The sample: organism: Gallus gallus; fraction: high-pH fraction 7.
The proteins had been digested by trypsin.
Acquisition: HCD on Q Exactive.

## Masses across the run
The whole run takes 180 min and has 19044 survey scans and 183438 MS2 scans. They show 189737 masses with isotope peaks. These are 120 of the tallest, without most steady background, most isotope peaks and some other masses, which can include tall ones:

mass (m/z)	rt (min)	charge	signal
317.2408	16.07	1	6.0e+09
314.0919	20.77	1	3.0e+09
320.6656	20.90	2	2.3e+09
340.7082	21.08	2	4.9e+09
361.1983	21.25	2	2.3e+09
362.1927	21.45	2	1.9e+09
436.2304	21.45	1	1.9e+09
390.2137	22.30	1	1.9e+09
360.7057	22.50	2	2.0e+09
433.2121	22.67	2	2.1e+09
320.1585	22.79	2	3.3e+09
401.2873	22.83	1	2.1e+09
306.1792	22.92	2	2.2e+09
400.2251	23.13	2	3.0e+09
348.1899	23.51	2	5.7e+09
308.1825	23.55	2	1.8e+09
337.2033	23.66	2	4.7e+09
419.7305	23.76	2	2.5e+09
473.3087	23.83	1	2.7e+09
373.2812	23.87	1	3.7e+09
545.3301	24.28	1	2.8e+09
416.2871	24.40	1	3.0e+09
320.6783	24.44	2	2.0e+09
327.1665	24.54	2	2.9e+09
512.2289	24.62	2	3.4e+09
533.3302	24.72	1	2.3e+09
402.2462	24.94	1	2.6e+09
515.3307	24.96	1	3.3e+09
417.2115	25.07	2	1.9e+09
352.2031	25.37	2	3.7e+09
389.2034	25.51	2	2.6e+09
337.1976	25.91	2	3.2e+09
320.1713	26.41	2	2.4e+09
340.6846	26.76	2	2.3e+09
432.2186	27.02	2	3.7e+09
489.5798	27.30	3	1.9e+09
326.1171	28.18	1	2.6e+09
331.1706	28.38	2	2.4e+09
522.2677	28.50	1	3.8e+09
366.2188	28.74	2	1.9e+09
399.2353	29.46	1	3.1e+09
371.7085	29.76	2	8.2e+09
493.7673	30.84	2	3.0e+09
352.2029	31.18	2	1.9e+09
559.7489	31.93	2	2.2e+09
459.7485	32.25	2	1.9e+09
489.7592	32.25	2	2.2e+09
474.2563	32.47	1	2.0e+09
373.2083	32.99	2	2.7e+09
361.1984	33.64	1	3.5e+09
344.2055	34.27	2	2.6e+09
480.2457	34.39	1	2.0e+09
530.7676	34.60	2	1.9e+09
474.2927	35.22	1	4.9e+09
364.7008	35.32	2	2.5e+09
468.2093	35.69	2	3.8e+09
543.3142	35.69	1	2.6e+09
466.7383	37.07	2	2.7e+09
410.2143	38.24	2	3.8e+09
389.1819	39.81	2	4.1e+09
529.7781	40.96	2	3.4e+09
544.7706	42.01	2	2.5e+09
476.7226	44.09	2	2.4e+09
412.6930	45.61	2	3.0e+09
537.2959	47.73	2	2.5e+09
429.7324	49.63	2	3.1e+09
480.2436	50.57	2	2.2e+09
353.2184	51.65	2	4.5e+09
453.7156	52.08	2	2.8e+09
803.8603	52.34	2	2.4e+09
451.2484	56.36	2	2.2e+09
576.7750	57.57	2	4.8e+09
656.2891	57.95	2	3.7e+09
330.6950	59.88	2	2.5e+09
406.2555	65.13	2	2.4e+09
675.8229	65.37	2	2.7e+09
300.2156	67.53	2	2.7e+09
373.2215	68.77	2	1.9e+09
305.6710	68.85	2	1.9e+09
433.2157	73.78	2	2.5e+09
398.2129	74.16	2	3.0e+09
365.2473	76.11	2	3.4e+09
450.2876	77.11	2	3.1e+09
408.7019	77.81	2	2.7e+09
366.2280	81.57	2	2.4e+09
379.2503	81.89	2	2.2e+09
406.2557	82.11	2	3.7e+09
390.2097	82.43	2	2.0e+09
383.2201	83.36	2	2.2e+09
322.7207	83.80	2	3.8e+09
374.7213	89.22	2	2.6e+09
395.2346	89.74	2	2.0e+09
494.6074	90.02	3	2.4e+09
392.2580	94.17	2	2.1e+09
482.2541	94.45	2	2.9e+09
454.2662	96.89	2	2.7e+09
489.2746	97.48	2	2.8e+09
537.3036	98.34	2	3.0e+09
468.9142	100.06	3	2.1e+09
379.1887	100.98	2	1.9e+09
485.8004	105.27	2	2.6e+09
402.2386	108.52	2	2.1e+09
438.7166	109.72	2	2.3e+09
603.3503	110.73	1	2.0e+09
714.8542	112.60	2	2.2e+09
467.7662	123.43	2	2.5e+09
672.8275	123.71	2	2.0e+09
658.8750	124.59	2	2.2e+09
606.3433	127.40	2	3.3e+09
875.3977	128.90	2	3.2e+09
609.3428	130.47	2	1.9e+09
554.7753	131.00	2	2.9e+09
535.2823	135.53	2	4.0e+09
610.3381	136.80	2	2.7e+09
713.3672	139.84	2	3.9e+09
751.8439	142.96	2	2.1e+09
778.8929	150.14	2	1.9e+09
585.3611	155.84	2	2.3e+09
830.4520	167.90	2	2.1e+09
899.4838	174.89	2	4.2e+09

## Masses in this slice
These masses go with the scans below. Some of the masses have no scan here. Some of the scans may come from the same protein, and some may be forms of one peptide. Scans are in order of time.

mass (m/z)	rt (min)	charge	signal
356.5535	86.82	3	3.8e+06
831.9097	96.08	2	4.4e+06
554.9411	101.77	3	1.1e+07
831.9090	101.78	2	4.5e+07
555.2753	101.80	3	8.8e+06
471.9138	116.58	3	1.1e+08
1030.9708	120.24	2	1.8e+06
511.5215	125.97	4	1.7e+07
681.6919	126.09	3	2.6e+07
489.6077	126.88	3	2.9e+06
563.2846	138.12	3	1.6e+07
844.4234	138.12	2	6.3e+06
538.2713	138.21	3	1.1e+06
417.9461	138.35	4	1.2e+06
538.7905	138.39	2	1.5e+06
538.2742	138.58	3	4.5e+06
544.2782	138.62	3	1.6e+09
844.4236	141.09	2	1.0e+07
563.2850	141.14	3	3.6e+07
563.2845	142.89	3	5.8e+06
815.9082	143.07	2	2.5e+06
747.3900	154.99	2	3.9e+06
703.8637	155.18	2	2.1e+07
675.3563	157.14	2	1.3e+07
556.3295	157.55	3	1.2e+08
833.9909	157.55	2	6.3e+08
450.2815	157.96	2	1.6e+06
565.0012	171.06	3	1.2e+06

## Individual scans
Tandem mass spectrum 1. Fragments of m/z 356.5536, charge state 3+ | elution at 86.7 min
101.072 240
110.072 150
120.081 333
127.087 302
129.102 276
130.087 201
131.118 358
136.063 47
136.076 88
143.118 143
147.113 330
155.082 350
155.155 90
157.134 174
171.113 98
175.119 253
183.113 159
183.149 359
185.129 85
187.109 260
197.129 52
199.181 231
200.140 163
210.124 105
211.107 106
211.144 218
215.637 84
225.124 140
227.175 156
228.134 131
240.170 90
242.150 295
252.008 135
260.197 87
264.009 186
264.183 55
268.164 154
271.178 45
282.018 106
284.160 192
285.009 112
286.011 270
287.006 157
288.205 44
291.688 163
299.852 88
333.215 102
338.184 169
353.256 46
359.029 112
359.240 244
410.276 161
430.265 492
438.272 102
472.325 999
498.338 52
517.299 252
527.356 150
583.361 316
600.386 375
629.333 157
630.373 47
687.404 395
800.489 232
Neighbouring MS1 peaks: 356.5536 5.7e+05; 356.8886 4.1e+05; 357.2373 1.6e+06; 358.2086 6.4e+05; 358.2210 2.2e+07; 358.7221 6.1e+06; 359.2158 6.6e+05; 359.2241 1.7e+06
Labelled peaks: y1 at 147.11, y2 at 333.22, y3 at 430.27, y3²⁺ at 215.64, y4 at 517.30, y6 at 687.40, y7 at 800.49, y8³⁺ at 299.85, b2 at 171.11, b3 at 268.16, b5 at 438.27, y1-H2O at 129.10, y1-NH3 at 130.09, a2 at 143.12, a3 at 240.17, a5 at 410.28
Top hit: IGPLGLSPK[Carboxymethyl]K (0.75); or another sequence or form (0.25)

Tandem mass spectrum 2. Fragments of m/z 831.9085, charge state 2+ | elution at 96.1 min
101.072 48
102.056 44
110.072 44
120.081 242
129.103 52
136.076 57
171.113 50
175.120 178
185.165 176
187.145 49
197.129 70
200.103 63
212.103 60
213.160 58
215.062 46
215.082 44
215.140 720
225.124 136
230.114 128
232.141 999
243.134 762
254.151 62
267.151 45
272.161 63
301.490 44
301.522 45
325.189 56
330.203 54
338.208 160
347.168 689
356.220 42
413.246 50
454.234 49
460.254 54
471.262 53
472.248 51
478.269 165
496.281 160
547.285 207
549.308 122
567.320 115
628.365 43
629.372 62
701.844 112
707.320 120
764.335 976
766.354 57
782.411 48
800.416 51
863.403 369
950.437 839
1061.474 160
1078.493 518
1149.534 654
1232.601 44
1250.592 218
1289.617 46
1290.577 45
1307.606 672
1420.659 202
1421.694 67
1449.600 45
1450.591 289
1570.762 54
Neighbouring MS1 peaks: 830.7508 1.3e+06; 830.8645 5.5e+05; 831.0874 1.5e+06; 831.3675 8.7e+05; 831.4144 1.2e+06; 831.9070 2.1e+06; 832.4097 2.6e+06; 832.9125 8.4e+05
Labelled peaks: y1 at 175.12, y2 at 232.14, y3 at 347.17, y4 at 460.25, y5 at 547.29, y6 at 707.32, y7 at 764.34, y8 at 863.40, y9 at 950.44, y10 at 1078.49, y11 at 1149.53, y12 at 1250.59, y13 at 1307.61, b2 at 243.13, b3 at 356.22, b4 at 413.25, b8 at 800.42, y10-NH3 at 1061.47, y13-NH3 at 1290.58, y14-H2O²⁺ at 701.84, b2-H2O at 225.12, b3-H2O at 338.21, b5-H2O at 496.28, b6-H2O at 567.32, b8-H2O at 782.41, a1 at 102.06, a2 at 215.14, LG internal at 171.11, AQ internal at 200.10, GTA-H2O internal at 212.10, GTA internal at 230.11, LGT-H2O internal at 254.15, LGT internal at 272.16, immonium Q at 101.07
Top hit: EILGTAQSVGC[Carbamidomethyl]SIDGR (0.99)

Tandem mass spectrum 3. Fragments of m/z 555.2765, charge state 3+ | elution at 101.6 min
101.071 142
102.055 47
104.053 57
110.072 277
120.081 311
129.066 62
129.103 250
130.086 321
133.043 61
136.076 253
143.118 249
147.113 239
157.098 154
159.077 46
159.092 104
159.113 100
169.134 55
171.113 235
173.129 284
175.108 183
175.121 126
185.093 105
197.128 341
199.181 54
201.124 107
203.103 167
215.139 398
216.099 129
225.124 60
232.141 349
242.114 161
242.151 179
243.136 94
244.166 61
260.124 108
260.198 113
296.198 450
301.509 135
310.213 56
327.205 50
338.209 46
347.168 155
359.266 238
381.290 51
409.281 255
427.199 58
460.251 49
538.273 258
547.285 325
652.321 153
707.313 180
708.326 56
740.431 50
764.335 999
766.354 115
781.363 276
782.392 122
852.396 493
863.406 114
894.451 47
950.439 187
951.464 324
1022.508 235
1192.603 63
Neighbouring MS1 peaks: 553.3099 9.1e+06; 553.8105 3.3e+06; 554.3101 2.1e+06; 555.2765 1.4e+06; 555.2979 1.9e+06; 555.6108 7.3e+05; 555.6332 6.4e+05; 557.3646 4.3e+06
Labelled peaks: y1 at 175.12, y2 at 232.14, y3 at 347.17, y4 at 460.25, y5 at 547.29, y6 at 707.31, y7 at 764.34, y8 at 863.41, y9 at 950.44, b2 at 243.14, b2-H2O at 225.12, b3-H2O at 338.21, a1 at 102.06, a2 at 215.14, immonium Q at 101.07, immonium C(cam) at 133.04
Top hit: EILGTAQSVGC[Carbamidomethyl]SIDGR isolated at M+1 (0.99)

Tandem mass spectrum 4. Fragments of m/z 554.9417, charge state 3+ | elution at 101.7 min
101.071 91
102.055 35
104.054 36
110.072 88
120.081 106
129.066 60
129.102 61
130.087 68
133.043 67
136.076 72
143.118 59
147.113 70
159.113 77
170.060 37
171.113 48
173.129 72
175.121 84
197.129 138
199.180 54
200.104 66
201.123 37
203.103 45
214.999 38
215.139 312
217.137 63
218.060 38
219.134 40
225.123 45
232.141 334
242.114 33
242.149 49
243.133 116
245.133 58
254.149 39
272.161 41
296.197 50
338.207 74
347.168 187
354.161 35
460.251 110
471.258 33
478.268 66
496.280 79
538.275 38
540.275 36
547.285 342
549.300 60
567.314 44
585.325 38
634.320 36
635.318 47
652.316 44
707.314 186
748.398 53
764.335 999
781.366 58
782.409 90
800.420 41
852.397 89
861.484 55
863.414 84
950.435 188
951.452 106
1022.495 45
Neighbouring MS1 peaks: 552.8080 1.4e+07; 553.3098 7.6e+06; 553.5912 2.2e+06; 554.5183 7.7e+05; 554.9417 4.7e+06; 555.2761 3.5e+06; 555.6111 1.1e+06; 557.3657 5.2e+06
Same neutral mass as scan 2, at another charge, but 6 min later. The peaks in common include scan 2's y2, y3, y4, y5, y6, y7, y8 and y9.
Labelled peaks: y1 at 175.12, y2 at 232.14, y3 at 347.17, y4 at 460.25, y5 at 547.29, y6 at 707.31, y6²⁺ at 354.16, y7 at 764.34, y8 at 863.41, y9 at 950.44, b2 at 243.13, b6 at 585.33, b8 at 800.42, b2-H2O at 225.12, b3-H2O at 338.21, b5-H2O at 496.28, b6-H2O at 567.31, b8-H2O at 782.41, a1 at 102.06, a2 at 215.14, LG-CO internal at 143.12, LG internal at 171.11, SI-CO internal at 173.13, AQ internal at 200.10, SI internal at 201.12, GC[Carbamidomethyl] internal at 218.06, LGT-H2O internal at 254.15, LGT internal at 272.16, immonium Q at 101.07, immonium C(cam) at 133.04
Top hit: EILGTAQSVGC[Carbamidomethyl]SIDGR (0.99)

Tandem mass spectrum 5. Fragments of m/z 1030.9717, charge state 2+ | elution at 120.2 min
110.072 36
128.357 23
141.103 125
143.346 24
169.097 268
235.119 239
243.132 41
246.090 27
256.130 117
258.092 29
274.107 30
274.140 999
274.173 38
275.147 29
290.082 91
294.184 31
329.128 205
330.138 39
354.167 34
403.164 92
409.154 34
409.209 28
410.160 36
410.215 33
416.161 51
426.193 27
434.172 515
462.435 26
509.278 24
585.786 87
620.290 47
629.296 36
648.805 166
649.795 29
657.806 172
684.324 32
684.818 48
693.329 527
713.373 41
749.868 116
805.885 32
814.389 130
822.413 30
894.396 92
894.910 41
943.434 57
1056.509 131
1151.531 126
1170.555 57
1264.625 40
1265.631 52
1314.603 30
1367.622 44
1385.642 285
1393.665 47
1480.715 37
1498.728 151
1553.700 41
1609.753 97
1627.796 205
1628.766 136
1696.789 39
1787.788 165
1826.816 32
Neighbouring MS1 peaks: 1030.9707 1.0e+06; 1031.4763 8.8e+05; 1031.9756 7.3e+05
Labelled peaks: y3 at 274.14, y4 at 434.17, y17 at 1826.82, b2 at 235.12, b6 at 713.37, b8 at 943.43, b9 at 1056.51, b10 at 1170.56, b10²⁺ at 585.79, b11²⁺ at 629.30, b12 at 1314.60, b12²⁺ at 657.81, b13 at 1385.64, b13²⁺ at 693.33, b14 at 1498.73, b14²⁺ at 749.87, b15²⁺ at 814.39, b16 at 1787.79, b16²⁺ at 894.40, y3-H2O at 256.13, y4-H2O at 416.16, b3-H2O at 354.17, b11-H2O²⁺ at 620.29, b12-H2O²⁺ at 648.81, b13-H2O at 1367.62, b13-H2O²⁺ at 684.32, b13-NH3²⁺ at 684.82, b14-H2O at 1480.72, b15-H2O at 1609.75, b15-NH3²⁺ at 805.89, PA-CO internal at 141.10, PA internal at 169.10, IE internal at 243.13, C[Carbamidomethyl]P internal at 258.09, EC[Carbamidomethyl] internal at 290.08, C[Carbamidomethyl]PA internal at 329.13, NSGA internal at 330.14, IEC[Carbamidomethyl] internal at 403.16, immonium H at 110.07
Top hit: HPHDIIDDINSGAIEC[Carbamidomethyl]PAS (0.99)

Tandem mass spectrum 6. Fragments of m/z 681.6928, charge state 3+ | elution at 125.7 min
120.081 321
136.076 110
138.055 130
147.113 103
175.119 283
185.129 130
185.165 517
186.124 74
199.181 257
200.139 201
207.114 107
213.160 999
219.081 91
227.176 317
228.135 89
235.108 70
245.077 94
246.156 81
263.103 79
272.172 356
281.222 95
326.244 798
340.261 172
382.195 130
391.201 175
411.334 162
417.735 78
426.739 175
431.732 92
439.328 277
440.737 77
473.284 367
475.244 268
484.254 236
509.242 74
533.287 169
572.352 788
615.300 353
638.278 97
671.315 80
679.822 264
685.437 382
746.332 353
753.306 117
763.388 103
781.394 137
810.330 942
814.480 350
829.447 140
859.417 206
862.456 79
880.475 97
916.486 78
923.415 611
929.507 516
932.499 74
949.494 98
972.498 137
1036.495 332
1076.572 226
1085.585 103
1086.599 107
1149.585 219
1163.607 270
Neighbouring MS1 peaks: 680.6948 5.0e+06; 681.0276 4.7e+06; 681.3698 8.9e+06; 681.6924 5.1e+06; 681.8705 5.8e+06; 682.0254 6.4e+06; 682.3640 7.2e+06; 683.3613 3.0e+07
Labelled peaks: y1 at 175.12, y2 at 246.16, y4 at 473.28, y5 at 572.35, y6 at 685.44, y7 at 814.48, y8 at 929.51, y9 at 1076.57, y10 at 1163.61, b2 at 228.14, b7 at 781.39, b7²⁺ at 391.20, b8²⁺ at 440.74, b9²⁺ at 484.25, b11²⁺ at 615.30, b12²⁺ at 679.82, b4-NH3 at 533.29, b7-H2O at 763.39, b7-H2O²⁺ at 382.20, b8-H2O at 862.46, b8-H2O²⁺ at 431.73, b9-H2O at 949.49, b9-H2O²⁺ at 475.24, b12-NH3²⁺ at 671.32, a2 at 200.14, IA internal at 185.13, IV-CO internal at 185.17, SF-CO internal at 207.11, IV internal at 213.16, SF internal at 235.11, DE internal at 245.08, FD internal at 263.10, immonium F at 120.08
Top hit: NIK[Carbamidomethyl]HSGSVSFDEIVNIAR (0.50); or NIKH[Carbamidomethyl]SGSVSFDEIVNIAR (0.25); or another sequence or form (0.25)

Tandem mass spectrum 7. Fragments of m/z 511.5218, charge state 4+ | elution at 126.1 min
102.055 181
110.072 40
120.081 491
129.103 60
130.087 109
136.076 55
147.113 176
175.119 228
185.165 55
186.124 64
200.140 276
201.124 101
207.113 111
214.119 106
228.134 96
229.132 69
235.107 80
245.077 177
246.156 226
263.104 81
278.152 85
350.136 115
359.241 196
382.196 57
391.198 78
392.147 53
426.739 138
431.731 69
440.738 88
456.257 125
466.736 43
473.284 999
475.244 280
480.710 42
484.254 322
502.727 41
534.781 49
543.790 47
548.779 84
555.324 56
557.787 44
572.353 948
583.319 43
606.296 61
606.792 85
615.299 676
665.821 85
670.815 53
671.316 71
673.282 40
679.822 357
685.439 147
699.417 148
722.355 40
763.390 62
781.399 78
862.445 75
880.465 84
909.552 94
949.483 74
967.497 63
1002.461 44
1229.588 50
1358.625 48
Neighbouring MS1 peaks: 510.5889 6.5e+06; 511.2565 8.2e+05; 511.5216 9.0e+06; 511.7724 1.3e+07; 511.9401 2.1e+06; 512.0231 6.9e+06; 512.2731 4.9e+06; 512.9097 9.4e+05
Labelled peaks: y1 at 175.12, y2 at 246.16, y3 at 359.24, y4 at 473.28, y5 at 572.35, y6 at 685.44, b2 at 228.13, b7 at 781.40, b7²⁺ at 391.20, b8 at 880.47, b8²⁺ at 440.74, b9 at 967.50, b9²⁺ at 484.25, b10²⁺ at 557.79, b11 at 1229.59, b11²⁺ at 615.30, b12 at 1358.63, b12²⁺ at 679.82, y2-NH3 at 229.13, y4-NH3 at 456.26, y5-NH3 at 555.32, b7-H2O at 763.39, b7-H2O²⁺ at 382.20, b8-H2O²⁺ at 431.73, b9-H2O at 949.48, b9-H2O²⁺ at 475.24, b10-H2O²⁺ at 548.78, b11-H2O²⁺ at 606.30, b11-NH3²⁺ at 606.79, b12-H2O²⁺ at 670.82, a2 at 200.14, VN-CO internal at 186.12, SF-CO internal at 207.11, VN internal at 214.12, SF internal at 235.11, DE internal at 245.08, FD internal at 263.10, SFD internal at 350.14, FDE internal at 392.15, immonium E at 102.06, immonium H at 110.07, immonium F at 120.08, b12-H2O²⁺ 13C at 671.32
Top hit: NIK[Carbamidomethyl]HSGSVSFDEIVNIAR (0.45); or NIKH[Carbamidomethyl]SGSVSFDEIVNIAR (0.20); or another sequence or form (0.35)

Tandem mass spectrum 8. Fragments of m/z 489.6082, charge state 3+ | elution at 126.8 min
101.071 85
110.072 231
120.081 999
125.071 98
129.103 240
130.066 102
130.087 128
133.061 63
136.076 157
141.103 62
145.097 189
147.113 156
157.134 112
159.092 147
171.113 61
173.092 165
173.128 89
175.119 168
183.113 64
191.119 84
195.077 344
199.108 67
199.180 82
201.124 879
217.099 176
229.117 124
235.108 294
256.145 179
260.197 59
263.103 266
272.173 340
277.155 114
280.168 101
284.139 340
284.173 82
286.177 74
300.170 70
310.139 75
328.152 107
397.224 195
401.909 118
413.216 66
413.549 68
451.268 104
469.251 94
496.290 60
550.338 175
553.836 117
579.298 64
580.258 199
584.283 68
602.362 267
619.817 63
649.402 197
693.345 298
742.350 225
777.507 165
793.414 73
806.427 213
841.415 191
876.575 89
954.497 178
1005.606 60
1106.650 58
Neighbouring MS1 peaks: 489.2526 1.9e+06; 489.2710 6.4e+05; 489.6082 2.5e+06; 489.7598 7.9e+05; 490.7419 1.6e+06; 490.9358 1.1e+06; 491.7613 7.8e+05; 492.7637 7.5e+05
Labelled peaks: y1 at 175.12, y3 at 451.27, y4 at 550.34, y5 at 649.40, y6 at 777.51, y7 at 876.58, y8 at 1005.61, y9 at 1106.65, y9²⁺ at 553.84, y10²⁺ at 602.36, y10³⁺ at 401.91, b2 at 263.10, a2 at 235.11, PTE-H2O internal at 310.14, PTE internal at 328.15, immonium F at 120.08, immonium Y at 136.08
Top hit: FDPTEVKVVYLR isolated at M+1 (0.99)

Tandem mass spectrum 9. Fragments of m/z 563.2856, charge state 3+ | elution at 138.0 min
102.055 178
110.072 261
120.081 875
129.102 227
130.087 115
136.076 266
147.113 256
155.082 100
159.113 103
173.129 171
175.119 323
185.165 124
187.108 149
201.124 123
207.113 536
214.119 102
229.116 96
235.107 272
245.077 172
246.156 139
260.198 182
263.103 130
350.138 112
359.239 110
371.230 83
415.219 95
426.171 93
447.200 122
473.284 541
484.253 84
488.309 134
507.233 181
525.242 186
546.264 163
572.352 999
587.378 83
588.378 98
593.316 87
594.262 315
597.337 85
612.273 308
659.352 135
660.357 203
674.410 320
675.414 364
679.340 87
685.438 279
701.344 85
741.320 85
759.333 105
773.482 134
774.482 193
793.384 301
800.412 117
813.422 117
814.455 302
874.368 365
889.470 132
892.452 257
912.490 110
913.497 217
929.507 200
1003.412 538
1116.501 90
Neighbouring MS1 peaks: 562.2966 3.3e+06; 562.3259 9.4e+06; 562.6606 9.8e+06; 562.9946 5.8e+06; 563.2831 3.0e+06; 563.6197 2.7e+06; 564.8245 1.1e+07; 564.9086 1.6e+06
Labelled peaks: y1 at 175.12, y2 at 246.16, y3 at 359.24, y4 at 473.28, y5 at 572.35, y6 at 685.44, y8 at 929.51, b4 at 426.17, b5 at 525.24, b6 at 612.27, b8 at 874.37, b9 at 1003.41, b10 at 1116.50, y8-NH3 at 912.49, b5-H2O at 507.23, b6-H2O at 594.26, SV-CO internal at 159.11, SV internal at 187.11, SF-CO internal at 207.11, VN internal at 214.12, SF internal at 235.11, DE internal at 245.08, FD internal at 263.10, immonium E at 102.06, immonium H at 110.07, immonium F at 120.08
Top hit: H[Carbamidomethyl]SGSVSFDEIVNIAR (0.65); or [Carbamidomethyl]-HSGSVSFDEIVNIAR (0.10); or another sequence or form (0.25)

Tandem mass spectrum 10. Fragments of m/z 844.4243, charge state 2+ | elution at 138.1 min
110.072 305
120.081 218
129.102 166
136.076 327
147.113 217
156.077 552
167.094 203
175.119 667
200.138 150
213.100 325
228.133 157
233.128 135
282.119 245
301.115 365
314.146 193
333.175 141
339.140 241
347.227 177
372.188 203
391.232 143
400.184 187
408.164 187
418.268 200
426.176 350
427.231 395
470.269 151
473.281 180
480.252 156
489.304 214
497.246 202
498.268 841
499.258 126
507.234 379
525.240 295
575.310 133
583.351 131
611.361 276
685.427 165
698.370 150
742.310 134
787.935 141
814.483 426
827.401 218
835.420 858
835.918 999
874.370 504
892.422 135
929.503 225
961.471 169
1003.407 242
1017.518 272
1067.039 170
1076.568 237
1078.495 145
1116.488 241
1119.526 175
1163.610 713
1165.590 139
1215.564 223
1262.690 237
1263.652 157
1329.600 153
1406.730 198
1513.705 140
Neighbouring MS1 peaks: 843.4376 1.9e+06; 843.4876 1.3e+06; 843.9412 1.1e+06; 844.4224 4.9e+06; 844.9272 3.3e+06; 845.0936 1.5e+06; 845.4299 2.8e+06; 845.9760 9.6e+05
Labelled peaks: y1 at 175.12, y4 at 473.28, y6 at 685.43, y7 at 814.48, y8 at 929.50, y9 at 1076.57, y10 at 1163.61, y11 at 1262.69, y13 at 1406.73, b2 at 282.12, b3 at 339.14, b4 at 426.18, b5 at 525.24, b8 at 874.37, b9 at 1003.41, b10 at 1116.49, b11 at 1215.56, b12 at 1329.60, b14 at 1513.71, b4-H2O at 408.16, b5-H2O at 507.23, a1 at 167.09, a5 at 497.25, p-H2O²⁺ at 835.42, p-NH3²⁺ at 835.92, NI-CO internal at 200.14, NI internal at 228.13, immonium H at 110.07, immonium F at 120.08
Top hit: H[Carbamidomethyl]SGSVSFDEIVNIAR (0.50); or [Carbamidomethyl]-HSGSVSFDEIVNIAR (0.20); or another sequence or form (0.30)

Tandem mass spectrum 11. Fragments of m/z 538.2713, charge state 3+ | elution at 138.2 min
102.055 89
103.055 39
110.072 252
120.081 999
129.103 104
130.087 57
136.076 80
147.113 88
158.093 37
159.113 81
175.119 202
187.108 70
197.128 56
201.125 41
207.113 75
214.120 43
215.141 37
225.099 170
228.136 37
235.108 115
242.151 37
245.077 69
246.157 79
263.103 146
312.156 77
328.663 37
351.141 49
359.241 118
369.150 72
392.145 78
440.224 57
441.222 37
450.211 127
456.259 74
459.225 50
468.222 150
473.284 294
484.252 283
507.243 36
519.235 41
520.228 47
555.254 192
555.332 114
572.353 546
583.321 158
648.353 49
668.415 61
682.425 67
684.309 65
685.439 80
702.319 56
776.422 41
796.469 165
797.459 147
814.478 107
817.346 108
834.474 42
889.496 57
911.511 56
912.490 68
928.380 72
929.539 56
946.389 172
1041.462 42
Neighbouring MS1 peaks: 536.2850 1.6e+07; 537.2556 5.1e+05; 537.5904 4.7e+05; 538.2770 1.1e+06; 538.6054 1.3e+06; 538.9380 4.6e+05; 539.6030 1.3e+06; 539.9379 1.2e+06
Labelled peaks: y1 at 175.12, y2 at 246.16, y3 at 359.24, y4 at 473.28, y5 at 572.35, y6 at 685.44, y7 at 796.47, b2 at 225.10, b4 at 369.15, b5 at 468.22, b6 at 555.25, b7 at 702.32, b8 at 817.35, b9 at 928.38, b10 at 1041.46, y1-NH3 at 158.09, y5-NH3 at 555.33, y6-NH3 at 668.42, b4-H2O at 351.14, b5-H2O at 450.21, b7-H2O at 684.31, a5 at 440.22, SV-CO internal at 159.11, SV internal at 187.11, SF-CO internal at 207.11, VN internal at 214.12, NI internal at 228.14, SF internal at 235.11, FD internal at 263.10, immonium H at 110.07, immonium F at 120.08
Top hit: HSGSVSFDE[Dehydrated]IVNIAR (0.50); or HSGSVSFD[Dehydrated]EIVNIAR (0.35); or another sequence or form (0.15)

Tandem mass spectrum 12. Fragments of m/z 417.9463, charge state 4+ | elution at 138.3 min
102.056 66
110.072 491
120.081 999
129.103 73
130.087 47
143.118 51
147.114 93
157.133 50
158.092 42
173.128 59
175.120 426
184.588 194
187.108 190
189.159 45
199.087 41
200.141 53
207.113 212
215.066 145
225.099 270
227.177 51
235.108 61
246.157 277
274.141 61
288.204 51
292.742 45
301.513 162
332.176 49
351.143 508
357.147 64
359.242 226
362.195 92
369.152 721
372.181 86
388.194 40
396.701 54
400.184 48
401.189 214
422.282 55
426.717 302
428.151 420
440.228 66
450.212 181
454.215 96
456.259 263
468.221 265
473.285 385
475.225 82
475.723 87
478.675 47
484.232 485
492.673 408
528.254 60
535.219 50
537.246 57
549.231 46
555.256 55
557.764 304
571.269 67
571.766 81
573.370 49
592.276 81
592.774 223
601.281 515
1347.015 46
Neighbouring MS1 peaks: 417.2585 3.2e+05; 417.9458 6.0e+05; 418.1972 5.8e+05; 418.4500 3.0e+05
Labelled peaks: y1 at 175.12, y2 at 246.16, y3 at 359.24, y4 at 473.29, y7²⁺ at 426.72, y8²⁺ at 484.23, y9²⁺ at 557.76, y10²⁺ at 601.28, b2 at 225.10, b4 at 369.15, b5 at 468.22, b6 at 555.26, b9²⁺ at 492.67, y1-NH3 at 158.09, y4-NH3 at 456.26, y8-H2O²⁺ at 475.23, y8-NH3²⁺ at 475.72, y10-H2O²⁺ at 592.28, y10-NH3²⁺ at 592.77, b4-H2O at 351.14, b5-H2O at 450.21, b6-H2O at 537.25, a5 at 440.23, SV internal at 187.11, SF-CO internal at 207.11, SF internal at 235.11, SVS internal at 274.14, immonium H at 110.07, immonium F at 120.08
Top hit: HSGSVSFDEIVNIAR and a calcium ion in place of two protons (+37.947 Da), position not fixed by the fragments (0.90)

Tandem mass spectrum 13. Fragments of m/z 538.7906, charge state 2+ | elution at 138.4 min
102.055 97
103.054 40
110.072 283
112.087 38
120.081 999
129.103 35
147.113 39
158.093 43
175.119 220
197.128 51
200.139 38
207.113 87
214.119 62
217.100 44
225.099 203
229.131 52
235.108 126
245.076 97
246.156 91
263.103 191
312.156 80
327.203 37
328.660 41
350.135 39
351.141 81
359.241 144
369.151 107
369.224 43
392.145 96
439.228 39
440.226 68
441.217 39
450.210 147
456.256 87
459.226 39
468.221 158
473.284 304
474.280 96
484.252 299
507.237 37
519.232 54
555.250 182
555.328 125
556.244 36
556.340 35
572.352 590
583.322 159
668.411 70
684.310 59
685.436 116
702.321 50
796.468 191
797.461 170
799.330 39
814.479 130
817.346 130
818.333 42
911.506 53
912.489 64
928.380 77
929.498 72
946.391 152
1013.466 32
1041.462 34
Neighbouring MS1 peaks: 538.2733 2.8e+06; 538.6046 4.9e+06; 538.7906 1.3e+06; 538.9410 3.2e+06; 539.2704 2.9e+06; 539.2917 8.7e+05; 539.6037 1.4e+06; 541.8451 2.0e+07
Against scan 12, this peptide measures about 592.19 Da lighter. The peaks in common include scan 12's y1, y2, y3 and y4.
Labelled peaks: y1 at 175.12, y2 at 246.16, y3 at 359.24, y4 at 473.28, y5 at 572.35, y6 at 685.44, y7 at 814.48, y8 at 929.50, b2 at 263.10, b3 at 392.15, y1-NH3 at 158.09, y2-NH3 at 229.13, y4-NH3 at 456.26, y5-NH3 at 555.33, y6-NH3 at 668.41, y7-H2O at 796.47, a2 at 235.11, VN internal at 214.12, DE internal at 245.08, IVN internal at 327.20, immonium E at 102.06, immonium R-NH3 at 112.09, immonium F at 120.08
Top hit: FDEIVNIAR (0.99)

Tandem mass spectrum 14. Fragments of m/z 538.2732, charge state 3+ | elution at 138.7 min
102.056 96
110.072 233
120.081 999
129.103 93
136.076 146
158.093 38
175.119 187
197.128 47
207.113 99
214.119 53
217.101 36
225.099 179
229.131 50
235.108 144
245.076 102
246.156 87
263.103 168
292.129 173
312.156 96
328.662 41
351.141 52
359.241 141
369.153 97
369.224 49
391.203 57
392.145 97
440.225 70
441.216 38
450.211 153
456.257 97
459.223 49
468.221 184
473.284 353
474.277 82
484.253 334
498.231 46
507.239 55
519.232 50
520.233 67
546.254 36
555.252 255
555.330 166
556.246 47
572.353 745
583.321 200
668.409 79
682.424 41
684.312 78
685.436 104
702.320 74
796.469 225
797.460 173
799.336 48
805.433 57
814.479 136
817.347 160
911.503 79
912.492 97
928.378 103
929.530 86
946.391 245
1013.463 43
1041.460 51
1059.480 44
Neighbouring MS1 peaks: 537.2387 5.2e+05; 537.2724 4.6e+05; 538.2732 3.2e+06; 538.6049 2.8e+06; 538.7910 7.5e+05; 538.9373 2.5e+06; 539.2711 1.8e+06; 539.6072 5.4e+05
Compared with scan 12, the neutral mass is about 55.96 Da lighter. Shared peaks include that scan's b2, b4, b5, b6, y1, y2, y3 and y4.
Labelled peaks: y1 at 175.12, y2 at 246.16, y3 at 359.24, y4 at 473.28, y5 at 572.35, y6 at 685.44, y7 at 814.48, y8 at 911.50, b2 at 225.10, b4 at 369.15, b5 at 468.22, b6 at 555.25, b7 at 702.32, b8 at 799.34, b9 at 928.38, b10 at 1041.46, y1-NH3 at 158.09, y2-NH3 at 229.13, y5-NH3 at 555.33, y6-NH3 at 668.41, y7-H2O at 796.47, y7-NH3 at 797.46, b4-H2O at 351.14, b5-H2O at 450.21, b7-H2O at 684.31, a5 at 440.23, SF-CO internal at 207.11, VN internal at 214.12, SF internal at 235.11, immonium E at 102.06, immonium H at 110.07, immonium F at 120.08
Top hit: HSGSVSFD[Dehydrated]EIVNIAR (0.55); or HSGSVSFDE[Dehydrated]IVNIAR (0.30); or HSGSVS[Dehydrated]FDEIVNIAR (0.05)

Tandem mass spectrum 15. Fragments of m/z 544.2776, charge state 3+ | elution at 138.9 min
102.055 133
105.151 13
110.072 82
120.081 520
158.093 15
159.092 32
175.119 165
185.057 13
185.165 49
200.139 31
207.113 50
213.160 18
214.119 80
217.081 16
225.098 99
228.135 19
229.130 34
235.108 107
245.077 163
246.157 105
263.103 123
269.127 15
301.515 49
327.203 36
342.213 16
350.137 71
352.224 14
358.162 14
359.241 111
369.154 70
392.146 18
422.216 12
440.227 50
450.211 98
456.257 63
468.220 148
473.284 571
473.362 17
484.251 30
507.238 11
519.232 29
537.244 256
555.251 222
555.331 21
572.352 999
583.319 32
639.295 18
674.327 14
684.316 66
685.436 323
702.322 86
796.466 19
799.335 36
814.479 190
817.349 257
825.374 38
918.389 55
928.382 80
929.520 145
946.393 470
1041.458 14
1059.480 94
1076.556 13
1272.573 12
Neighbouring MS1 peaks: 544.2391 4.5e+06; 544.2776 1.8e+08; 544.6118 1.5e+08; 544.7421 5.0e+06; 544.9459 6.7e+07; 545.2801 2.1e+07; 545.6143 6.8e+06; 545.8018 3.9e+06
Compared with scan 12, the neutral mass is about 37.95 Da lighter. Shared peaks include that scan's b2, b4, b5, b6, y1, y2, y3 and y4.
Labelled peaks: y1 at 175.12, y2 at 246.16, y3 at 359.24, y4 at 473.28, y5 at 572.35, y6 at 685.44, y7 at 814.48, b2 at 225.10, b4 at 369.15, b5 at 468.22, b6 at 555.25, b7 at 702.32, b8 at 817.35, b9 at 946.39, b10 at 1059.48, y1-NH3 at 158.09, y2-NH3 at 229.13, y3-NH3 at 342.21, y4-NH3 at 456.26, y5-NH3 at 555.33, y7-H2O at 796.47, b5-H2O at 450.21, b6-H2O at 537.24, b6-H2O²⁺ at 269.13, b7-H2O at 684.32, b8-H2O at 799.34, b9-H2O at 928.38, b10-H2O at 1041.46, a5 at 440.23, a7 at 674.33, IV-CO internal at 185.17, NI-CO internal at 200.14, SF-CO internal at 207.11, IV internal at 213.16, VN internal at 214.12, DE-CO internal at 217.08, NI internal at 228.14, SF internal at 235.11, DE internal at 245.08, FD internal at 263.10, IVN internal at 327.20, SFD internal at 350.14, DEI internal at 358.16, FDE internal at 392.15, immonium E at 102.06, immonium H at 110.07, immonium F at 120.08
Top hit: HSGSVSFDEIVNIAR (0.99)

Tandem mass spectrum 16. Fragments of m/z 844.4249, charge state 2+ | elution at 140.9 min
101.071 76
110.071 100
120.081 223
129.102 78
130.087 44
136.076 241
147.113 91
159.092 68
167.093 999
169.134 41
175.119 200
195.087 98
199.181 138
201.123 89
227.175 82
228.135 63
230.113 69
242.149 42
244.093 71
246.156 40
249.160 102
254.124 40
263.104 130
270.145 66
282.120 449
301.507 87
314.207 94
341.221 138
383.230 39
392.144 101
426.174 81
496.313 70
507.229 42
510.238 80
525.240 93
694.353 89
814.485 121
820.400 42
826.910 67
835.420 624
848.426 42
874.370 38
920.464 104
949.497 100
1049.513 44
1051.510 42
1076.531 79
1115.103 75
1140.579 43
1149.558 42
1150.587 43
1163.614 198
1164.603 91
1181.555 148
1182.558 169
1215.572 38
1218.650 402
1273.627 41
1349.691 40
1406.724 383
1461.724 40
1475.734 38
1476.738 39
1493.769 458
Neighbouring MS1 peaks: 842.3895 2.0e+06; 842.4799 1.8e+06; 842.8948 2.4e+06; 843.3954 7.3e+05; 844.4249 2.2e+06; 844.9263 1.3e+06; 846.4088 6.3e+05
Relative to scan 15, this peptide measures about 57.02 Da heavier. The peaks in common include that scan's y1, y2 and y7. Moved by the same mass: scan 15's b2 to 282.12, b4 to 426.17, b5 to 525.24, b8 to 874.37.
Labelled peaks: y1 at 175.12, y2 at 246.16, y7 at 814.49, y10 at 1163.61, y12 at 1349.69, y13 at 1406.72, y14 at 1493.77, b2 at 282.12, b4 at 426.17, b5 at 525.24, b8 at 874.37, b11 at 1215.57, y14-H2O at 1475.73, y14-NH3 at 1476.74, b5-H2O at 507.23, a1 at 167.09, a2 at 254.12, p-H2O²⁺ at 835.42, NI internal at 228.14, FD internal at 263.10, FDE internal at 392.14, immonium H at 110.07, immonium F at 120.08
Top hit: H[Carbamidomethyl]SGSVSFDEIVNIAR (0.90)

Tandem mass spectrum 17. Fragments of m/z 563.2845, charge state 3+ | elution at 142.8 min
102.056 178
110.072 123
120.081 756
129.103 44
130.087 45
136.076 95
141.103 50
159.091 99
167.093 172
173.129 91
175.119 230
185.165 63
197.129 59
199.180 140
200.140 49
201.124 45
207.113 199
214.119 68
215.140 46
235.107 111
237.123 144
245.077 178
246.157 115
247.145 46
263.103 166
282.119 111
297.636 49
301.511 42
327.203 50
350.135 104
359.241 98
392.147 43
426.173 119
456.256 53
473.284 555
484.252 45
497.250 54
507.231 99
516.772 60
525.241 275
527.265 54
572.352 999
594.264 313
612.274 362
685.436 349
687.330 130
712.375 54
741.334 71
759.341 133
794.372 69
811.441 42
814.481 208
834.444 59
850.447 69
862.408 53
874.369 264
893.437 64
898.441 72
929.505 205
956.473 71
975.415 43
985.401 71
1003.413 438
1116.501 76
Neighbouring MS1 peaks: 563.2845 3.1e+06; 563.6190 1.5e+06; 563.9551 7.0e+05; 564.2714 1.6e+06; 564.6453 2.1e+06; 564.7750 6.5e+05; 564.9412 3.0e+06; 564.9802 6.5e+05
The same neutral mass as scan 16, in a different charge state, but 2 min later. The peaks in common include that scan's b2, b4, b5, b8, y1, y2 and y7.
Labelled peaks: y1 at 175.12, y2 at 246.16, y3 at 359.24, y4 at 473.28, y5 at 572.35, y6 at 685.44, y7 at 814.48, y8 at 929.51, b2 at 282.12, b4 at 426.17, b5 at 525.24, b6 at 612.27, b7 at 759.34, b8 at 874.37, b9 at 1003.41, b10 at 1116.50, y4-NH3 at 456.26, b5-H2O at 507.23, b6-H2O at 594.26, b6-H2O²⁺ at 297.64, b7-H2O at 741.33, b9-H2O at 985.40, a1 at 167.09, a5 at 497.25, a9 at 975.42, SF-CO internal at 207.11, VN internal at 214.12, SF internal at 235.11, DE internal at 245.08, FD internal at 263.10, IVN internal at 327.20, SFD internal at 350.14, FDE internal at 392.15, immonium E at 102.06, immonium H at 110.07, immonium F at 120.08
Top hit: H[Carbamidomethyl]SGSVSFDEIVNIAR (0.70); or another sequence or form (0.30)

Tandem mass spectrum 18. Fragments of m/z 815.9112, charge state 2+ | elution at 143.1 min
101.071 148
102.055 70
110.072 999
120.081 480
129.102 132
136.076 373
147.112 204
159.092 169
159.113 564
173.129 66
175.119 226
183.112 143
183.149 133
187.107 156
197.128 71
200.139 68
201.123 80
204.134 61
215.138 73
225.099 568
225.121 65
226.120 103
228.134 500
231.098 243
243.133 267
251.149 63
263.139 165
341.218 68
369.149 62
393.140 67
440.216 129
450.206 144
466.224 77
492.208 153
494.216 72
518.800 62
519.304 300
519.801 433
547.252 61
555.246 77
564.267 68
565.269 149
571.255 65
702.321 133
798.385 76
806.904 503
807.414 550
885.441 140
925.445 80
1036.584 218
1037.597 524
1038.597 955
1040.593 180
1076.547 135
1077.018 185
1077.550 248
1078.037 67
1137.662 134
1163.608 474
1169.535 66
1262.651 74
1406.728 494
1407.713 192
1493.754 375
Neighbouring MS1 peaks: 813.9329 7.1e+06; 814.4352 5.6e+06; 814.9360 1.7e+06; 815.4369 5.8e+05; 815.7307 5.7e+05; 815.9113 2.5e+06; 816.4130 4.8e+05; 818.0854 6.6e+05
Same neutral mass as scan 15, in a different charge state, but 4 min later. Recurring here: scan 15's b2, b4, b6, b7 and y1.
Labelled peaks: y1 at 175.12, y10 at 1163.61, y13 at 1406.73, y14 at 1493.75, b2 at 225.10, b4 at 369.15, b6 at 555.25, b7 at 702.32, b5-H2O at 450.21, p-H2O²⁺ at 806.90, immonium E at 102.06, immonium H at 110.07, immonium F at 120.08
Top hit: HSGSVSFDEIVNIAR (0.99)

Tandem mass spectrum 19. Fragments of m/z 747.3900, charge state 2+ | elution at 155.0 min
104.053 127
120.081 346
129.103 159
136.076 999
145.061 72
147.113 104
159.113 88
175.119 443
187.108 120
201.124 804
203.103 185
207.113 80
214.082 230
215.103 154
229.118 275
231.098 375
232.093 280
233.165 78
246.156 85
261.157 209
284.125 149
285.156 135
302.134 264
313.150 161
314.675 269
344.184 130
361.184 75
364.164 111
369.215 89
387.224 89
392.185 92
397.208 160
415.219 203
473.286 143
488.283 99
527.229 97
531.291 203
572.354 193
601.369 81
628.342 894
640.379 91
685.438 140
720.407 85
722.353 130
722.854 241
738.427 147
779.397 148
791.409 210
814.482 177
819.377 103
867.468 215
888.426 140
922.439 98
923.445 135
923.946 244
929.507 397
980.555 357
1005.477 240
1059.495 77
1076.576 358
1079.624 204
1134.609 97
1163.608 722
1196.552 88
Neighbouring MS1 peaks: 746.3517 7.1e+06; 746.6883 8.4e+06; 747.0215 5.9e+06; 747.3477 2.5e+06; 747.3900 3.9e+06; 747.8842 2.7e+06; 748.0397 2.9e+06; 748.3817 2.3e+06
Relative to scan 15, the neutral mass is about 137.05 Da lighter. The peaks in common include that scan's y1, y2, y4, y5, y6 and y7.
Labelled peaks: y1 at 175.12, y2 at 246.16, y4 at 473.29, y5 at 572.35, y6 at 685.44, y7 at 814.48, y8 at 929.51, y9 at 1076.58, y10 at 1163.61, b2 at 145.06, b3 at 232.09, b3-H2O at 214.08, b4-H2O at 313.15, immonium F at 120.08
Top hit: SGSVSFDEIVNIAR (0.90)

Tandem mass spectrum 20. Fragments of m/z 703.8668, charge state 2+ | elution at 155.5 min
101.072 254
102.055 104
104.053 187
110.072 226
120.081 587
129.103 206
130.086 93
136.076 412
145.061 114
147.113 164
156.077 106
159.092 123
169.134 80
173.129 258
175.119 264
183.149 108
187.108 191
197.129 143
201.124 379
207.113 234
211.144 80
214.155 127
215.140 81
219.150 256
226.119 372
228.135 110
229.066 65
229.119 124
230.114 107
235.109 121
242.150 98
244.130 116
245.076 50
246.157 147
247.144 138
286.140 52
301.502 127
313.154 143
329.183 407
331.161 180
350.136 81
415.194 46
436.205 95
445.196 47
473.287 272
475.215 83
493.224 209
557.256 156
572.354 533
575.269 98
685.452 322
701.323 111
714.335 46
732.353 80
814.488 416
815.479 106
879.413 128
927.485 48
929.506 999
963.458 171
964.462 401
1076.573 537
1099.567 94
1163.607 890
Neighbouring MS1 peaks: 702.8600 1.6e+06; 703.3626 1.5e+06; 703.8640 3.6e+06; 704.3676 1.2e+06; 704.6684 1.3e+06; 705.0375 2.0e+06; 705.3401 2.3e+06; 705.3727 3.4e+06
Relative to scan 19, the neutral mass is about 87.05 Da lighter. Shared peaks include that scan's y1, y2, y4, y5, y7, y8, y9 and y10.
Labelled peaks: y1 at 175.12, y2 at 246.16, y4 at 473.29, y5 at 572.35, y7 at 814.49, y8 at 929.51, y9 at 1076.57, y10 at 1163.61, b2 at 145.06, b3 at 244.13, b4 at 331.16, b3-H2O at 226.12, b4-H2O at 313.15, SV internal at 187.11, SF-CO internal at 207.11, NI internal at 228.14, SF internal at 235.11, DE internal at 245.08, SFD internal at 350.14, immonium E at 102.06, immonium F at 120.08
Top hit: GSVSFDEIVNIAR (0.99)

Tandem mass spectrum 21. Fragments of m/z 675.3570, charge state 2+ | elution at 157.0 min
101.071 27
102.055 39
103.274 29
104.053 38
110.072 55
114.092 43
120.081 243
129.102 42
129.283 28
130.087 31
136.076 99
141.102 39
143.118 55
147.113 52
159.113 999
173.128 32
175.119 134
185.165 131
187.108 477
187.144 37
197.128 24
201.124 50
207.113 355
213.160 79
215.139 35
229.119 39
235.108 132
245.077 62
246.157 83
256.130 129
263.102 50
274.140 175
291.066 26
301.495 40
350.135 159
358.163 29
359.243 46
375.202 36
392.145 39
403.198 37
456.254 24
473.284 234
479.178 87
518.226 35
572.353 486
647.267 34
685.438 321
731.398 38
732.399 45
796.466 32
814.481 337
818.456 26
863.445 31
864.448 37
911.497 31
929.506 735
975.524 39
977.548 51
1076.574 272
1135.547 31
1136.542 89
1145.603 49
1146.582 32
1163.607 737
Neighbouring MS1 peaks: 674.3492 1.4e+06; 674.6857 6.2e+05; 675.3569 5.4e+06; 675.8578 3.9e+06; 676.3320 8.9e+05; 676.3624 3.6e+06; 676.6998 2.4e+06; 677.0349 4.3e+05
Compared with scan 20, this peptide measures about 57.02 Da lighter. Recurring here: scan 20's y1, y2, y4, y5, y7, y8, y9 and y10. Moved by the same mass: that scan's b3 to 187.11 (b2 here), b4 to 274.14 (b3 here).
Labelled peaks: y1 at 175.12, y2 at 246.16, y3 at 359.24, y4 at 473.28, y5 at 572.35, y6 at 685.44, y7 at 814.48, y8 at 929.51, y9 at 1076.57, y10 at 1163.61, b2 at 187.11, b3 at 274.14, y4-NH3 at 456.25, y7-H2O at 796.47, y8-H2O at 911.50, y10-H2O at 1145.60, y10-NH3 at 1146.58, b3-H2O at 256.13, b4-H2O at 403.20, b5-H2O at 518.23, b6-H2O at 647.27, a2 at 159.11, IV-CO internal at 185.17, SF-CO internal at 207.11, IV internal at 213.16, SF internal at 235.11, DE internal at 245.08, FD internal at 263.10, SFD internal at 350.14, DEI internal at 358.16, FDE internal at 392.15, SFDE internal at 479.18, immonium E at 102.06, immonium F at 120.08
Top hit: SVSFDEIVNIAR (0.99)

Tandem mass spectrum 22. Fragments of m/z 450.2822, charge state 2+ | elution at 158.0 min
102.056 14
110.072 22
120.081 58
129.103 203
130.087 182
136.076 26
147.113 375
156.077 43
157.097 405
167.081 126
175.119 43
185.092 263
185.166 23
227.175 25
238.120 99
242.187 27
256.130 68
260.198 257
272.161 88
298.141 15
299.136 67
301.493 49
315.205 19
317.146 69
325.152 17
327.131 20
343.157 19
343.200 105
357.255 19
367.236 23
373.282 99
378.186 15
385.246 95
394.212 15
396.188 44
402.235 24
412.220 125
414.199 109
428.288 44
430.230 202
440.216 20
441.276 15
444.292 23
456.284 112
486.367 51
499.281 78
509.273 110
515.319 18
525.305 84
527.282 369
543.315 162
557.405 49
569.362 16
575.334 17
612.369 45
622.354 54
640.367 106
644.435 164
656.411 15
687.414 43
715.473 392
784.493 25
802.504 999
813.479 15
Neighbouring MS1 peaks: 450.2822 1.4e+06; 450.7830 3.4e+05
Labelled peaks: y1 at 147.11, y2 at 260.20, y3 at 373.28, y4 at 486.37, y5 at 557.41, y6 at 644.44, y7 at 715.47, y8 at 802.50, b2 at 185.09, b3 at 256.13, b5 at 414.20, b6 at 527.28, b7 at 640.37, y1-H2O at 129.10, y1-NH3 at 130.09, y2-H2O at 242.19, y8-H2O at 784.49, b2-H2O at 167.08, b3-H2O at 238.12, b4-H2O at 325.15, b5-H2O at 396.19, b6-H2O at 509.27, b7-H2O at 622.35, a2 at 157.10, a7 at 612.37, p-H2O²⁺ at 441.28, LI internal at 227.18, SAL internal at 272.16, SASA internal at 317.15, ASAL internal at 343.20, SALI internal at 385.25
Top hit: PSASALIIK (0.99)

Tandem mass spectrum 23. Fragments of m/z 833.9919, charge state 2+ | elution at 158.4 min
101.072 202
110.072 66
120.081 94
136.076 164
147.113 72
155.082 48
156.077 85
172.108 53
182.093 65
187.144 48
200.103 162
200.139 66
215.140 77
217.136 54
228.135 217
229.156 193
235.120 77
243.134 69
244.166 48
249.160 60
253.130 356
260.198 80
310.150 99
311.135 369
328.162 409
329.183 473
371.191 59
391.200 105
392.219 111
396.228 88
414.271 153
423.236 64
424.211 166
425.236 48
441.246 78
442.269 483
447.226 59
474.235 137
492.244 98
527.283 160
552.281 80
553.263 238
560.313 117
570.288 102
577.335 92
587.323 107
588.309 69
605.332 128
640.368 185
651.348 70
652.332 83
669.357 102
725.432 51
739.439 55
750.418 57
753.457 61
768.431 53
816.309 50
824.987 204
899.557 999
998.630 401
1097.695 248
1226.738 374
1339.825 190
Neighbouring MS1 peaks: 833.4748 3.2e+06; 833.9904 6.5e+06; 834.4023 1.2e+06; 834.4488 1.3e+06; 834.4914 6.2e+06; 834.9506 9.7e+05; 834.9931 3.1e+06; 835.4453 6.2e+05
Labelled peaks: y1 at 147.11, y2 at 260.20, y9 at 899.56, y10 at 998.63, y11 at 1097.70, y12 at 1226.74, y13 at 1339.83, b2 at 200.10, b3 at 328.16, b4 at 441.25, b5 at 570.29, b6 at 669.36, b7 at 768.43, y14-H2O²⁺ at 725.43, b2-H2O at 182.09, b3-H2O at 310.15, b3-NH3 at 311.14, b4-H2O at 423.24, b5-H2O at 552.28, b5-NH3 at 553.26, b6-H2O at 651.35, b6-NH3 at 652.33, b7-H2O at 750.42, a1 at 101.07, a2 at 172.11, p-H2O²⁺ at 824.99, IE-CO internal at 215.14, IE internal at 243.13, QIE internal at 371.19, PSASAL internal at 527.28
Top hit: QAQIEVVPSASALIIK (0.99)

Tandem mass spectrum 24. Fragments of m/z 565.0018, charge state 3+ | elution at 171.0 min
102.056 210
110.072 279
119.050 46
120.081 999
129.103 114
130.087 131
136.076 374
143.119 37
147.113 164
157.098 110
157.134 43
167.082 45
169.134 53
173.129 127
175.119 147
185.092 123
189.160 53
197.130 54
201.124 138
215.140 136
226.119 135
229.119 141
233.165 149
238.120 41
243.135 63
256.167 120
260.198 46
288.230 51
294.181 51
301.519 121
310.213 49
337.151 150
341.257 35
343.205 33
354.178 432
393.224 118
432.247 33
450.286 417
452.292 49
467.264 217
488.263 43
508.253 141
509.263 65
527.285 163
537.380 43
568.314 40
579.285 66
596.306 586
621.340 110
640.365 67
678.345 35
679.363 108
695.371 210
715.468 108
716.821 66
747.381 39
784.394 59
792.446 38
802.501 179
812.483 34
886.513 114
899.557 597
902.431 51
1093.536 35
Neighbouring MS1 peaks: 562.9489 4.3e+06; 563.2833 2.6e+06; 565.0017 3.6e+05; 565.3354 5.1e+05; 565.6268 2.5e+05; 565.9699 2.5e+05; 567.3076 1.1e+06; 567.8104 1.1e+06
Against scan 23, this peptide measures about 26.01 Da heavier. Shared peaks include scan 23's y1, y2 and y9. Shifted by that mass: that scan's b2 to 226.12, b3 to 354.18, b4 to 467.26, b5 to 596.31, b6 to 695.37.
Labelled peaks: y1 at 147.11, y2 at 260.20, y7 at 715.47, y8 at 802.50, y9 at 899.56, y9²⁺ at 450.29, b2 at 226.12, b3 at 354.18, b4 at 467.26, b5 at 596.31, b6 at 695.37, y1-H2O at 129.10, y1-NH3 at 130.09, b3-NH3 at 337.15, b5-NH3 at 579.29, b6-NH3 at 678.35, a5 at 568.31, PSASAL internal at 527.29, immonium E at 102.06
Top hit: [Delta:H(2)C(2)]-QAQIEVVPSASALIIK (0.90)

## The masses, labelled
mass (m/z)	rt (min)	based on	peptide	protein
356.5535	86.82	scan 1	IGPLGLSPK[Carboxymethyl]K (uncertain)	RPL12 (or a close relative), if the peptide is right
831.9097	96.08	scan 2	EILGTAQSVGC[Carbamidomethyl]SIDGR	RPL12
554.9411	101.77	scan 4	EILGTAQSVGC[Carbamidomethyl]SIDGR	RPL12
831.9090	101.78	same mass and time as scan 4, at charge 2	EILGTAQSVGC[Carbamidomethyl]SIDGR	RPL12
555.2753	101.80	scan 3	EILGTAQSVGC[Carbamidomethyl]SIDGR isolated at M+1	RPL12
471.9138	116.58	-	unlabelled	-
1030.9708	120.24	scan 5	HPHDIIDDINSGAIEC[Carbamidomethyl]PAS	RPL12
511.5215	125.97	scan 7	NIK[Carbamidomethyl]HSGSVSFDEIVNIAR (only a guess)	RPL12, if the peptide is right
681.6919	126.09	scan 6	NIK[Carbamidomethyl]HSGSVSFDEIVNIAR (only a guess)	RPL12, if the peptide is right
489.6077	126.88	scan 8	FDPTEVKVVYLR isolated at M+1	RPL12
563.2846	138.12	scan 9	H[Carbamidomethyl]SGSVSFDEIVNIAR (uncertain)	RPL12, if the peptide is right
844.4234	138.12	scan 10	H[Carbamidomethyl]SGSVSFDEIVNIAR (uncertain)	RPL12, if the peptide is right
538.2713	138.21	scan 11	HSGSVSFDE[Dehydrated]IVNIAR (site uncertain)	RPL12
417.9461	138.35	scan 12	HSGSVSFDEIVNIAR with a calcium ion in place of two protons (+37.947 Da) (unlocalised)	RPL12
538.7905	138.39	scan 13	FDEIVNIAR	RPL12
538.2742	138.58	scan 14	HSGSVSFD[Dehydrated]EIVNIAR (site uncertain)	RPL12
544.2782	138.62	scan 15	HSGSVSFDEIVNIAR	RPL12
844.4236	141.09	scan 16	H[Carbamidomethyl]SGSVSFDEIVNIAR	RPL12
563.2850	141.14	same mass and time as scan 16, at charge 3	H[Carbamidomethyl]SGSVSFDEIVNIAR	RPL12
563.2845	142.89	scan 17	H[Carbamidomethyl]SGSVSFDEIVNIAR (uncertain)	RPL12, if the peptide is right
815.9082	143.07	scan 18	HSGSVSFDEIVNIAR	RPL12
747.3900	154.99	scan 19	SGSVSFDEIVNIAR	RPL12
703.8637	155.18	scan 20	GSVSFDEIVNIAR	RPL12
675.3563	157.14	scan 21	SVSFDEIVNIAR	RPL12
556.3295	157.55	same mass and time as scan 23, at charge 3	QAQIEVVPSASALIIK	RPL12
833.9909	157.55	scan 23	QAQIEVVPSASALIIK	RPL12
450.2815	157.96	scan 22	PSASALIIK	RPL12
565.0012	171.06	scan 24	[Delta:H(2)C(2)]-QAQIEVVPSASALIIK	RPL12

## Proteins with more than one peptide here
- Scans 2, 3, 4, 5, 8, 11, 12, 13, 14, 15, 16, 18, 19, 20, 21, 22, 23 and 24: 10 peptides of Large ribosomal subunit protein uL11 (RPL12, E1BTG1). These scans cover residues 5-16, 68-83, 100-114 and 131-165 of its 165 residues. Scans 1, 6, 7, 9, 10 and 17 may belong here too.